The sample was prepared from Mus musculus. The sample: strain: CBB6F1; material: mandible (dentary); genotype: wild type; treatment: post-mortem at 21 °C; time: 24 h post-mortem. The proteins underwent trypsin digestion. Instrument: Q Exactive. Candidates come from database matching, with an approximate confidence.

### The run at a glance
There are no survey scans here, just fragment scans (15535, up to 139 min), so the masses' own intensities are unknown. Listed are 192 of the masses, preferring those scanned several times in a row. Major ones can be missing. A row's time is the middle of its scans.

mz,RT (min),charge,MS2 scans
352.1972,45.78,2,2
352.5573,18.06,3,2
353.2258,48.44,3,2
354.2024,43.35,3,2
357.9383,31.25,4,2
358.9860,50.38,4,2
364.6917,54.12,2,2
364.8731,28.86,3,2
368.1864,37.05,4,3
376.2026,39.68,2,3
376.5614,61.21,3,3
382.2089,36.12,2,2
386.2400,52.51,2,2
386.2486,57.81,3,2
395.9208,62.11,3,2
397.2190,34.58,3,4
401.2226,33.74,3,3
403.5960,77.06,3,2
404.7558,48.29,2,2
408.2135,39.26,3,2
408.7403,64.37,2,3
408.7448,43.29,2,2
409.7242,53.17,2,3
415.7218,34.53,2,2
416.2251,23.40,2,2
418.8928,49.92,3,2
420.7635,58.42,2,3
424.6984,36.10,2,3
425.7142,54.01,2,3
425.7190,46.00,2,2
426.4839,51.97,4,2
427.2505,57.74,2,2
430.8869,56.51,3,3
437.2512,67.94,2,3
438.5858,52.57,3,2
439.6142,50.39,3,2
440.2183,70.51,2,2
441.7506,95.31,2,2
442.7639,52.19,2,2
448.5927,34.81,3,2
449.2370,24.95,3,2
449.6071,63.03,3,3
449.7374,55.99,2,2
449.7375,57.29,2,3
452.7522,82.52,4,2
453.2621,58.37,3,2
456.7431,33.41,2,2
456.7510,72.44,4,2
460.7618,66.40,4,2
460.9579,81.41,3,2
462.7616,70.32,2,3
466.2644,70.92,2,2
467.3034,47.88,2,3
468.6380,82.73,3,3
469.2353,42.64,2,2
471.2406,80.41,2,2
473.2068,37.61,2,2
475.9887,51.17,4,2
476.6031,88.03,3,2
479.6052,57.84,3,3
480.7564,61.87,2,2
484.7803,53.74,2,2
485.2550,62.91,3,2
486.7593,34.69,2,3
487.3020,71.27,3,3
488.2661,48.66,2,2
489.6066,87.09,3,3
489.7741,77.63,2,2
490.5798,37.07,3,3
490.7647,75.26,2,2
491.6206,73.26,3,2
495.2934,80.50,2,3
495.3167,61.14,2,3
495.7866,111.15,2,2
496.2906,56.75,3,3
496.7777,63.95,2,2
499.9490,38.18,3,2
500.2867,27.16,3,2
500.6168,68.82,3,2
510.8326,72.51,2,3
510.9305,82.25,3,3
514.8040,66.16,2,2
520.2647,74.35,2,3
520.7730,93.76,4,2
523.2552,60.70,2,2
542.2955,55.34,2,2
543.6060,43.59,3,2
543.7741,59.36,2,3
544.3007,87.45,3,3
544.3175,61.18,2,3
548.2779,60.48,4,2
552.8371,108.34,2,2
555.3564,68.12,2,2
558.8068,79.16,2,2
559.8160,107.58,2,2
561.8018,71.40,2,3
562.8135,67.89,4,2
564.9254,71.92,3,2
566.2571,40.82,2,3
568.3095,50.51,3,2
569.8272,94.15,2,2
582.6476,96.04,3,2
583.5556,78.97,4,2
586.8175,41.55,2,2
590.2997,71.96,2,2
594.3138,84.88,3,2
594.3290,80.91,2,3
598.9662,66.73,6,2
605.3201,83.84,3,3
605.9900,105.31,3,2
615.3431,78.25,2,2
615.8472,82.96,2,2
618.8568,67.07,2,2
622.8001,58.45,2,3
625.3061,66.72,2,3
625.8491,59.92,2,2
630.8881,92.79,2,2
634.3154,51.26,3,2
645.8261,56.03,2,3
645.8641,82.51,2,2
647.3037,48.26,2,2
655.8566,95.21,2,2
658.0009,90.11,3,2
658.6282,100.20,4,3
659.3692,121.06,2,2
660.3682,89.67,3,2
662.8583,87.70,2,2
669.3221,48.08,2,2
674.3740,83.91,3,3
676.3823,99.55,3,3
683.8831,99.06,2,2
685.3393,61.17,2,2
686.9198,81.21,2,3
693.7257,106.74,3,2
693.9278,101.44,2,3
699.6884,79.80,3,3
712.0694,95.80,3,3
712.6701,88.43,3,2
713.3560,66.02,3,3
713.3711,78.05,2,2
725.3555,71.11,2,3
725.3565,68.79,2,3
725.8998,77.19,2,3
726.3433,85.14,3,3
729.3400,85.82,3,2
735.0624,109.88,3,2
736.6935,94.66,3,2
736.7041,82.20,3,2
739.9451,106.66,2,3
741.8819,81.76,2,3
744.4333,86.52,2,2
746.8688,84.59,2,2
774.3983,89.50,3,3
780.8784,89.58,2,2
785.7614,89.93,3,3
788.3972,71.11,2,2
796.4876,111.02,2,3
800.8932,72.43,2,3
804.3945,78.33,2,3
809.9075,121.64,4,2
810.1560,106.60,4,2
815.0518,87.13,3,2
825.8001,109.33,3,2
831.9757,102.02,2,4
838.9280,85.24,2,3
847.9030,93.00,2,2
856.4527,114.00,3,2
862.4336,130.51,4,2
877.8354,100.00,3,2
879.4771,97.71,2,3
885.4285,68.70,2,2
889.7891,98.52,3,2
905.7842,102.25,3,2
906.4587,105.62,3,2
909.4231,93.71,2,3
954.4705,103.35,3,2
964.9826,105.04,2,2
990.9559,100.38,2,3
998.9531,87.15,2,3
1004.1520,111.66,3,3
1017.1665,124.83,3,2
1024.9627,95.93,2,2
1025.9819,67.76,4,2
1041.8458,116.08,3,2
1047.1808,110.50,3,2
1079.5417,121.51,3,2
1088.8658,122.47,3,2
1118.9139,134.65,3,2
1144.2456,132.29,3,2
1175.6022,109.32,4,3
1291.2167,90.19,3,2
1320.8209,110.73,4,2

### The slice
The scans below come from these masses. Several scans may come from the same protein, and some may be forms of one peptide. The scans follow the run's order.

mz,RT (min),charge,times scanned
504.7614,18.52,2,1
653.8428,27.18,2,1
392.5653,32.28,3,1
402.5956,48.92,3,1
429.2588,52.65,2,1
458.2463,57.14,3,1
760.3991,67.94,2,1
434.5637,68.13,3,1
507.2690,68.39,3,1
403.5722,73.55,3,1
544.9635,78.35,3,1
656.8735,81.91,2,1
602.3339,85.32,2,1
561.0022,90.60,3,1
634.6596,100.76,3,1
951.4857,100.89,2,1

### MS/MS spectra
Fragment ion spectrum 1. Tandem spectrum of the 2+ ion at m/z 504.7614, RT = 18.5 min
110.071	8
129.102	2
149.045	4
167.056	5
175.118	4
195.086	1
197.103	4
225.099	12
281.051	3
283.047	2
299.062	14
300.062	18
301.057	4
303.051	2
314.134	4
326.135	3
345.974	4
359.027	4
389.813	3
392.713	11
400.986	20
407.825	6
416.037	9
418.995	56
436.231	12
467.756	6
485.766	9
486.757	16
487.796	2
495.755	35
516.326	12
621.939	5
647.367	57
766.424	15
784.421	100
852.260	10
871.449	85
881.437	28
ID: HSHMVNKR
Match probability: 98%
Other possibilities: nothing close
Protein: Periostin (Postn, Q62009)
Interpreted peaks: y1+ = 175.118; y4+ = 516.326; y5+ = 647.367; y6+ = 784.421; y6++ = 392.713; y7+ = 871.449; y7++ = 436.231; b2+ = 225.099; a2+ = 197.103; precursor-H2O++ = 495.755; H immonium = 110.071

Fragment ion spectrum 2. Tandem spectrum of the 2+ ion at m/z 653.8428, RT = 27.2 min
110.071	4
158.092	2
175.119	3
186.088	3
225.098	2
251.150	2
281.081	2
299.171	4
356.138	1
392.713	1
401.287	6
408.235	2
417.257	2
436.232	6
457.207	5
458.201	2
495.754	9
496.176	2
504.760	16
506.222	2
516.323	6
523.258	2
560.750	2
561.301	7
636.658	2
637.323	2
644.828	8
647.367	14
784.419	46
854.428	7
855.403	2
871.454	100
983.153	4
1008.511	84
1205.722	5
Against scan 1, this peptide measures about 298.16 Da heavier. Recurring here: that scan's y1+, y4+, y5+, y6+, y6++ and y7+. Moved by the same mass: scan 1's b2+ to 523.258 (b5+ here).
ID: NALHSHMVNKR
Match probability: 99%
Other possibilities: nothing close
Protein: Periostin (Postn, Q62009)
Interpreted peaks: y1+ = 175.119; y3+ = 417.257; y4+ = 516.323; y5+ = 647.367; y6+ = 784.419; y6++ = 392.713; y7+ = 871.454; y8+ = 1008.511; y8++ = 504.760; y9++ = 561.301; b2+ = 186.088; b3+ = 299.171; b4+ = 436.232; b5+ = 523.258; y7-NH3+ = 854.428; y8-H2O++ = 495.754; a2+ = 158.092; a4+ = 408.235; precursor-H2O++ = 644.828; int(HS) = 225.098; int(LH) = 251.150; int(SHM) = 356.138; H immonium = 110.071

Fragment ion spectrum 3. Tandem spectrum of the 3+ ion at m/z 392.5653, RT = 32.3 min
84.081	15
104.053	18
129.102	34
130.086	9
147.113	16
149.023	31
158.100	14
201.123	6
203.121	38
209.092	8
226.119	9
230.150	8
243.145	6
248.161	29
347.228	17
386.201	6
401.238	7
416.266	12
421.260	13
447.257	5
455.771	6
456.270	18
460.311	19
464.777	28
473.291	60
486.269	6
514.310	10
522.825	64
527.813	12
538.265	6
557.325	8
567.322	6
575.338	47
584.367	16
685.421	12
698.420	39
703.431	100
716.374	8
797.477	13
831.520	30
ID: MVNKKDIVTK
Match probability: 99%
Other possibilities: nothing close
Protein: Periostin (Postn, Q62009)
Interpreted peaks: y1+ = 147.113; y2+ = 248.161; y3+ = 347.228; y4+ = 460.311; y5+ = 575.338; y6+ = 703.431; y7+ = 831.520; y7++ = 416.266; y8++ = 473.291; y9++ = 522.825; b6+ = 716.374; b8++ = 464.777; y1-H2O+ = 129.102; y1-NH3+ = 130.086; y2-H2O+ = 230.150; y5-H2O+ = 557.325; y6-H2O+ = 685.421; y9-NH3++ = 514.310; b8-H2O++ = 455.771; a2+ = 203.121; int(VT) = 201.123; int(NK) = 243.145; int(NKKD) = 486.269; K-NH3 immonium = 84.081; M immonium = 104.053

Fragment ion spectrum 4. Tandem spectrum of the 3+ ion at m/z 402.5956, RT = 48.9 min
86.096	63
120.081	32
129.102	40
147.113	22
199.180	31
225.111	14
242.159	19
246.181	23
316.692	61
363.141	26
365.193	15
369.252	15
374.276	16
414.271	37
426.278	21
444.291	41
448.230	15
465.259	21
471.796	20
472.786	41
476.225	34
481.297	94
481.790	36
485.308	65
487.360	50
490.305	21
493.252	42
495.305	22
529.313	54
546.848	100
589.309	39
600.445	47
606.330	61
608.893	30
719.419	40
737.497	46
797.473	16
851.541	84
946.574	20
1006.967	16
ID: ILQNHILKVK
Match probability: 99%
Other possibilities: nothing close
Protein: Periostin (Postn, Q62009)
Interpreted peaks: y1+ = 147.113; y2+ = 246.181; y3+ = 374.276; y4+ = 487.360; y5+ = 600.445; y6+ = 737.497; y6++ = 369.252; y7+ = 851.541; y7++ = 426.278; y8++ = 490.305; y9++ = 546.848; b5+ = 606.330; b6+ = 719.419; y1-H2O+ = 129.102; y8-NH3++ = 481.790; b5-NH3+ = 589.309; b8-H2O++ = 471.796; a2+ = 199.180; int(NHI) = 365.193; int(LQNH) = 493.252; L/I immonium = 86.096

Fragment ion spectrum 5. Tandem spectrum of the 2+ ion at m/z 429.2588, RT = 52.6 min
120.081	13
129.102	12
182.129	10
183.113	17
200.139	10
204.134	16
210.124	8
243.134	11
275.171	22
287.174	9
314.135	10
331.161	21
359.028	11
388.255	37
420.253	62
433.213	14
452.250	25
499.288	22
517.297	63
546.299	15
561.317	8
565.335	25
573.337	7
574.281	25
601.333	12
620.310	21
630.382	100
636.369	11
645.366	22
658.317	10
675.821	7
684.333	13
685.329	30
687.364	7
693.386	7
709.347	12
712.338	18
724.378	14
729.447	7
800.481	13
ID: QVIELAGK
Match probability: 99%
Other possibilities: nothing close
Protein: Periostin (Postn, Q62009)
Interpreted peaks: y2+ = 204.134; y3+ = 275.171; y4+ = 388.255; y5+ = 517.297; y6+ = 630.382; y7+ = 729.447; y1-H2O+ = 129.102; y5-H2O+ = 499.288; b2-H2O+ = 210.124; b4-H2O+ = 452.250; b5-H2O+ = 565.335; b6-H2O+ = 636.369; b7-H2O+ = 693.386; a2+ = 200.139; precursor-H2O++ = 420.253; int(IE) = 243.134

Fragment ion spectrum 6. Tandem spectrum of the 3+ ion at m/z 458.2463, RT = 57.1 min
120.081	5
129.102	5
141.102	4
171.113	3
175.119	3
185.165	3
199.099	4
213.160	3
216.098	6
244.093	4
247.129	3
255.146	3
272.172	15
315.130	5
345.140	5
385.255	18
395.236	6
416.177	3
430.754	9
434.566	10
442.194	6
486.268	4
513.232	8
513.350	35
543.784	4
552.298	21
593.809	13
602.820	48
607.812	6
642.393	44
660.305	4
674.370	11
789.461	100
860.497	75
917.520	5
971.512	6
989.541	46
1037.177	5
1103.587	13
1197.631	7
ID: APTNEAFEKLPR
Match probability: 99%
Other possibilities: nothing close
Protein: Periostin (Postn, Q62009)
Interpreted peaks: y1+ = 175.119; y2+ = 272.172; y3+ = 385.255; y4+ = 513.350; y5+ = 642.393; y6+ = 789.461; y6++ = 395.236; y7+ = 860.497; y7++ = 430.754; y8+ = 989.541; y9+ = 1103.587; y9++ = 552.298; y10++ = 602.820; y11+++ = 434.566; b5+ = 513.232; y2-NH3+ = 255.146; y8-H2O++ = 486.268; y9-NH3++ = 543.784; y10-H2O++ = 593.809; a2+ = 141.102; int(TN) = 216.098; int(NE) = 244.093; int(NEA) = 315.130; int(TNE) = 345.140; int(TNEA) = 416.177; int(PTNE) = 442.194; F immonium = 120.081

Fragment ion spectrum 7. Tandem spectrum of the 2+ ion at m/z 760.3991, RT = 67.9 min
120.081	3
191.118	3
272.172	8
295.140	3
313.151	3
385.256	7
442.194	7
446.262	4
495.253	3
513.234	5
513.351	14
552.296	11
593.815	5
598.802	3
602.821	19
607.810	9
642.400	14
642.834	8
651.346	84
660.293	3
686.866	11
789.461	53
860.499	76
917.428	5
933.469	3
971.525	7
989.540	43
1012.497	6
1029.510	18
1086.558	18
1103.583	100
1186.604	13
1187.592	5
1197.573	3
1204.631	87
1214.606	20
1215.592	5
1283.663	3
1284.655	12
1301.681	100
Relative to scan 6, the neutral mass is about 147.07 Da heavier. Shared peaks include scan 6's y3+, y4+, y6+, y7+, y8+, y9+, y9++ and y10++. Shifted by that mass: that scan's b5+ to 660.293 (b6+ here).
ID: FAPTNEAFEKLPR
Match probability: 99%
Other possibilities: nothing close
Protein: Periostin (Postn, Q62009)
Interpreted peaks: y2+ = 272.172; y3+ = 385.256; y4+ = 513.351; y6+ = 789.461; y7+ = 860.499; y8+ = 989.540; y9+ = 1103.583; y9++ = 552.296; y10+ = 1204.631; y10++ = 602.821; y11+ = 1301.681; y11++ = 651.346; y12++ = 686.866; b6+ = 660.293; y8-H2O+ = 971.525; y9-NH3+ = 1086.558; y10-H2O++ = 593.815; y11-H2O+ = 1283.663; y11-NH3+ = 1284.655; y11-NH3++ = 642.834; a2+ = 191.118; int(PTN-H2O) = 295.140; int(PTN) = 313.151; int(PTNE) = 442.194; int(PTNEA) = 513.234; F immonium = 120.081

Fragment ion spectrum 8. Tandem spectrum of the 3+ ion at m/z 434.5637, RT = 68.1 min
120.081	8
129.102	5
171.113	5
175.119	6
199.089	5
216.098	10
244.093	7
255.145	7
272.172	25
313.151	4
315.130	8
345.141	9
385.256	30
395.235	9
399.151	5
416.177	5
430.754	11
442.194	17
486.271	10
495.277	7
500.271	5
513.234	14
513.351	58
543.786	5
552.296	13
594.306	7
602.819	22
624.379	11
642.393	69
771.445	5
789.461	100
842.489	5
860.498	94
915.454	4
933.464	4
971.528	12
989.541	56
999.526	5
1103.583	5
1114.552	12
Against scan 6, the neutral mass is about 71.05 Da lighter. The peaks in common include scan 6's y6+, y6++, y7+, y7++, y8+, y9+, y9++ and y10++. Moved by the same mass: scan 6's b5+ to 442.194 (b4+ here).
ID: PTNEAFEKLPR
Match probability: 90%
Other possibilities: nothing close
Protein: Periostin (Postn, Q62009)
Interpreted peaks: y1+ = 175.119; y2+ = 272.172; y3+ = 385.256; y4+ = 513.351; y5+ = 642.393; y6+ = 789.461; y6++ = 395.235; y7+ = 860.498; y7++ = 430.754; y8+ = 989.541; y8++ = 495.277; y9+ = 1103.583; y9++ = 552.296; y10++ = 602.819; b3+ = 313.151; b4+ = 442.194; b5+ = 513.234; y2-NH3+ = 255.145; y5-H2O+ = 624.379; y6-H2O+ = 771.445; y7-H2O+ = 842.489; y8-H2O+ = 971.528; y8-H2O++ = 486.271; y9-NH3++ = 543.786; y10-NH3++ = 594.306; a2+ = 171.113; int(TN) = 216.098; int(NE) = 244.093; int(NEA) = 315.130; int(TNE) = 345.141; int(TNEA) = 416.177; F immonium = 120.081

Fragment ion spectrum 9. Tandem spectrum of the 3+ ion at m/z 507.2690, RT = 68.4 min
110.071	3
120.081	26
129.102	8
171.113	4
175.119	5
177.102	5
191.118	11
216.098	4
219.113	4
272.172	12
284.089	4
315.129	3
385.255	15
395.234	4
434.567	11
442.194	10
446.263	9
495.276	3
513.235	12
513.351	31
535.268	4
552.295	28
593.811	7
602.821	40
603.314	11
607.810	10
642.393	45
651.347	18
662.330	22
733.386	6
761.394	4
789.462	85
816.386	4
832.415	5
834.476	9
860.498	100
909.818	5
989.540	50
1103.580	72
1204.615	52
The same neutral mass as scan 7, in a different charge state and at about the same time. Shared peaks include scan 7's y4+, y6+, y7+, y8+, y9+, y9++, y10++ and y11++.
ID: FAPTNEAFEKLPR
Match probability: 99%
Other possibilities: nothing close
Protein: Periostin (Postn, Q62009)
Interpreted peaks: y1+ = 175.119; y2+ = 272.172; y3+ = 385.255; y4+ = 513.351; y5+ = 642.393; y6+ = 789.462; y6++ = 395.234; y7+ = 860.498; y8+ = 989.540; y8++ = 495.276; y9+ = 1103.580; y9++ = 552.295; y10++ = 602.821; y11++ = 651.347; y11+++ = 434.567; b2+ = 219.113; y10-H2O++ = 593.811; a2+ = 191.118; int(TN) = 216.098; int(NEA) = 315.129; int(PTNE) = 442.194; F immonium = 120.081

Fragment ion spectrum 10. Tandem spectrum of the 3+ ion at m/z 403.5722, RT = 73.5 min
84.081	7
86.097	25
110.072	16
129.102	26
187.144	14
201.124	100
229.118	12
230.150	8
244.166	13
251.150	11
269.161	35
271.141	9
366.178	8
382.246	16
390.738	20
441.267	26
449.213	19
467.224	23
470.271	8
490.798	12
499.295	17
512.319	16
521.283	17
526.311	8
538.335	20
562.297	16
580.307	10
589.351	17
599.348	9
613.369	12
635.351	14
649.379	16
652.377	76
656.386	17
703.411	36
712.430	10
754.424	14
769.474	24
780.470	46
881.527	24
ID: DIVTKNGVIHL
Match probability: 99%
Other possibilities: nothing close
Protein: Periostin (Postn, Q62009)
Interpreted peaks: y2+ = 269.161; y3+ = 382.246; y5+ = 538.335; y6+ = 652.377; y7+ = 780.470; y7++ = 390.738; y8+ = 881.527; y8++ = 441.267; y9++ = 490.798; b2+ = 229.118; y2-H2O+ = 251.150; y6-NH3+ = 635.351; a2+ = 201.124; int(TK) = 230.150; int(NGV) = 271.141; K-NH3 immonium = 84.081; L/I immonium = 86.097; H immonium = 110.072

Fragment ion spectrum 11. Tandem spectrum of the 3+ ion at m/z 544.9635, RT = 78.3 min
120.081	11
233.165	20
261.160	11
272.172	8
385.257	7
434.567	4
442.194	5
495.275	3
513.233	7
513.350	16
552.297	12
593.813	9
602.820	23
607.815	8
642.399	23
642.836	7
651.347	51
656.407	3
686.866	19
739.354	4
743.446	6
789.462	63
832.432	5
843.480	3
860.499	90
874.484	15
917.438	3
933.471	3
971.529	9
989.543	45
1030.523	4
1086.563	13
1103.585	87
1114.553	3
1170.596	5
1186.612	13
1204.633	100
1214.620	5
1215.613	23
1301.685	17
Against scan 9, the neutral mass is about 113.08 Da heavier. Recurring here: scan 9's y7+, y8+, y8++, y9+, y9++, y10++, y11++ and y11+++.
ID: LFAPTNEAFEKLPR
Match probability: 99%
Other possibilities: nothing close
Protein: Periostin (Postn, Q62009)
Interpreted peaks: y2+ = 272.172; y3+ = 385.257; y4+ = 513.350; y5+ = 642.399; y6+ = 789.462; y7+ = 860.499; y8+ = 989.543; y8++ = 495.275; y9+ = 1103.585; y9++ = 552.297; y10+ = 1204.633; y10++ = 602.820; y11+ = 1301.685; y11++ = 651.347; y11+++ = 434.567; y12++ = 686.866; b2+ = 261.160; y7-NH3+ = 843.480; y8-H2O+ = 971.529; y9-NH3+ = 1086.563; y10-H2O+ = 1186.612; y10-H2O++ = 593.813; y11-NH3++ = 642.836; a2+ = 233.165; int(PTNE) = 442.194; int(PTNEA) = 513.233; F immonium = 120.081

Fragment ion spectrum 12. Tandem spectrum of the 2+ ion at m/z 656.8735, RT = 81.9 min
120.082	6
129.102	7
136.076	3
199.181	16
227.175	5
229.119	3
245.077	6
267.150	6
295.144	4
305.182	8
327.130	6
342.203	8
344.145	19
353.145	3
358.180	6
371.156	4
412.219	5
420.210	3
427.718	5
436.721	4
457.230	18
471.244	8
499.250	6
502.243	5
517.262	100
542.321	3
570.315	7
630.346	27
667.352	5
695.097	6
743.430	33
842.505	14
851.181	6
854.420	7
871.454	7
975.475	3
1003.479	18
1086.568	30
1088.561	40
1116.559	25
ID: LIDEVLIPDSAK
Match probability: 99%
Other possibilities: nothing close
Protein: Periostin (Postn, Q62009)
Interpreted peaks: y3+ = 305.182; y4+ = 420.210; y5+ = 517.262; y6+ = 630.346; y7+ = 743.430; y8+ = 842.505; y10+ = 1086.568; b2+ = 227.175; b3+ = 342.203; b4+ = 471.244; b5+ = 570.315; y1-H2O+ = 129.102; y5-H2O+ = 499.250; a2+ = 199.181; a5+ = 542.321; int(ID) = 229.119; int(DE) = 245.077; int(DEV) = 344.145; int(PDSA) = 371.156; int(IDEV) = 457.230

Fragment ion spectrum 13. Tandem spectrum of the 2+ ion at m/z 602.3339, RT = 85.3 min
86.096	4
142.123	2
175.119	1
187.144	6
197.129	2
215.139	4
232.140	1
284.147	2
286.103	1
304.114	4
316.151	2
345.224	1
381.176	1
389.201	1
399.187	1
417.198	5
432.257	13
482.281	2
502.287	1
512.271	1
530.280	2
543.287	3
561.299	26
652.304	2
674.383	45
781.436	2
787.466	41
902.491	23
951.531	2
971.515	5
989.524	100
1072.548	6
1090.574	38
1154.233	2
ID: ITSDLLESLGR
Match probability: 99%
Other possibilities: nothing close
Protein: Periostin (Postn, Q62009)
Interpreted peaks: y1+ = 175.119; y2+ = 232.140; y3+ = 345.224; y4+ = 432.257; y5+ = 561.299; y6+ = 674.383; y7+ = 787.466; y8+ = 902.491; y9+ = 989.524; y10+ = 1090.574; b2+ = 215.139; b4+ = 417.198; b5+ = 530.280; y5-H2O+ = 543.287; y9-H2O+ = 971.515; b2-H2O+ = 197.129; b4-H2O+ = 399.187; b5-H2O+ = 512.271; a2+ = 187.144; a4+ = 389.201; a5+ = 502.287; int(TSD-H2O) = 286.103; int(TSD) = 304.114; int(SDL) = 316.151; L/I immonium = 86.096

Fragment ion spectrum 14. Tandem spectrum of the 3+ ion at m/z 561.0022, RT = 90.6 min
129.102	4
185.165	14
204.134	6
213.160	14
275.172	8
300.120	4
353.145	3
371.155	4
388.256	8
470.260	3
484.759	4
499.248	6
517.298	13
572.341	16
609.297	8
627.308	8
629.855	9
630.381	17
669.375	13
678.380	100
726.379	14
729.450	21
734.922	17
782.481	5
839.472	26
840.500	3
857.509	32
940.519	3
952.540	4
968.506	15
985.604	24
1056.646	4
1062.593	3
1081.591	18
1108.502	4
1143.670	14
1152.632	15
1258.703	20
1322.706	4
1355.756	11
Compared with scan 5, this peptide measures about 823.48 Da heavier. Shared peaks include scan 5's y2+, y3+, y4+, y5+, y6+ and y7+.
ID: VLIPDSAKQVIELAGK
Match probability: 99%
Other possibilities: nothing close
Protein: Periostin (Postn, Q62009)
Interpreted peaks: y2+ = 204.134; y3+ = 275.172; y4+ = 388.256; y5+ = 517.298; y6+ = 630.381; y7+ = 729.450; y8+ = 857.509; y9+ = 985.604; y10+ = 1056.646; y11+ = 1143.670; y11++ = 572.341; y12+ = 1258.703; y12++ = 629.855; y13+ = 1355.756; y13++ = 678.380; y14++ = 734.922; b2+ = 213.160; b9+ = 952.540; y1-H2O+ = 129.102; y13-H2O++ = 669.375; a2+ = 185.165; int(PDS) = 300.120; int(PDSA) = 371.155; int(QVIE) = 470.260; int(PDSAK) = 499.248; int(PDSAKQ) = 627.308

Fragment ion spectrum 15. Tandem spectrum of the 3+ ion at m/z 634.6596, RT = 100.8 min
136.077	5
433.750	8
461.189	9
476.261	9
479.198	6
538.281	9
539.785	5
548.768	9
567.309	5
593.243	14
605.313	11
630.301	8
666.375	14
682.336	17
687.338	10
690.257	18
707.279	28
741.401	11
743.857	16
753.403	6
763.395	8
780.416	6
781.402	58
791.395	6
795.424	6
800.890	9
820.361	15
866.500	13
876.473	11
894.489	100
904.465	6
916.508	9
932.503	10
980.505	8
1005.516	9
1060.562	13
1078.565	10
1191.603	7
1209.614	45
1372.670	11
ID: DLKHGMVIPSMYNNLGL
Match probability: 99%
Other possibilities: nothing close
Protein: Periostin (Postn, Q62009)
Interpreted peaks: b6+ = 682.336; b7+ = 781.402; b8+ = 894.489; b10+ = 1078.565; b10++ = 539.785; b11+ = 1209.614; b11++ = 605.313; b12+ = 1372.670; b13++ = 743.857; b14++ = 800.890; b4-H2O+ = 476.261; b7-H2O+ = 763.395; b8-H2O+ = 876.473; b10-H2O+ = 1060.562; b11-H2O+ = 1191.603; a7+ = 753.403; int(PSMY) = 479.198; int(PSMYN) = 593.243; int(PSMYNN) = 707.279; Y immonium = 136.077

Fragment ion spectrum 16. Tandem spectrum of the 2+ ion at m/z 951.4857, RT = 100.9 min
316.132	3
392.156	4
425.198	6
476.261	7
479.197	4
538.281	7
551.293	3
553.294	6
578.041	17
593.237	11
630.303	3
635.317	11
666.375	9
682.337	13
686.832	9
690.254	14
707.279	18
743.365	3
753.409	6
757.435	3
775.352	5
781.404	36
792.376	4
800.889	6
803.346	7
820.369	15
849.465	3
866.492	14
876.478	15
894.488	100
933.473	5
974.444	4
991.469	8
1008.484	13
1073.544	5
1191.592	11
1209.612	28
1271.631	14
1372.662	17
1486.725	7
The same neutral mass as scan 15, at another charge and at about the same time. Recurring here: scan 15's b6+, b7+, b8+, b11+, b12+ and b14++.
ID: DLKHGMVIPSMYNNLGL
Match probability: 99%
Other possibilities: nothing close
Protein: Periostin (Postn, Q62009)
Interpreted peaks: y9+ = 1008.484; b5+ = 551.293; b6+ = 682.337; b7+ = 781.404; b8+ = 894.488; b11+ = 1209.612; b12+ = 1372.662; b12++ = 686.832; b13+ = 1486.725; b14++ = 800.889; y9-NH3+ = 991.469; b4-H2O+ = 476.261; b8-H2O+ = 876.478; b11-H2O+ = 1191.592; b14-NH3++ = 792.376; a7+ = 753.409; a8+ = 866.492; int(PSM) = 316.132; int(YNN) = 392.156; int(HGMV) = 425.198; int(PSMY) = 479.197; int(PSMYN) = 593.237; int(PSMYNN) = 707.279

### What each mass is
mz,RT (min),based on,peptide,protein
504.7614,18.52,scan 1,HSHMVNKR,Postn
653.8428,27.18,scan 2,NALHSHMVNKR,Postn
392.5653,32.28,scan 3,MVNKKDIVTK,Postn
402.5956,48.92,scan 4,ILQNHILKVK,Postn
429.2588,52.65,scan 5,QVIELAGK,Postn
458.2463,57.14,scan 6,APTNEAFEKLPR,Postn
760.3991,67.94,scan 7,FAPTNEAFEKLPR,Postn
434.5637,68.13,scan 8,PTNEAFEKLPR,Postn
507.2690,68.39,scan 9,FAPTNEAFEKLPR,Postn
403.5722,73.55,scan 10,DIVTKNGVIHL,Postn
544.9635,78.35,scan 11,LFAPTNEAFEKLPR,Postn
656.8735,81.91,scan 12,LIDEVLIPDSAK,Postn
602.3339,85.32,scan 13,ITSDLLESLGR,Postn
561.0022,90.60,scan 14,VLIPDSAKQVIELAGK,Postn
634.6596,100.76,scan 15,DLKHGMVIPSMYNNLGL,Postn
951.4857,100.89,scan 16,DLKHGMVIPSMYNNLGL,Postn

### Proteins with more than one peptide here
- Scans 1, 2, 3, 4, 5, 6, 7, 8, 9, 10, 11, 12, 13, 14, 15 and 16: 14 peptides of Periostin (Postn, Q62009). These scans cover residues 165-175, 180-196, 257-267, 273-286, 347-381 and 430-439 of its 838 residues.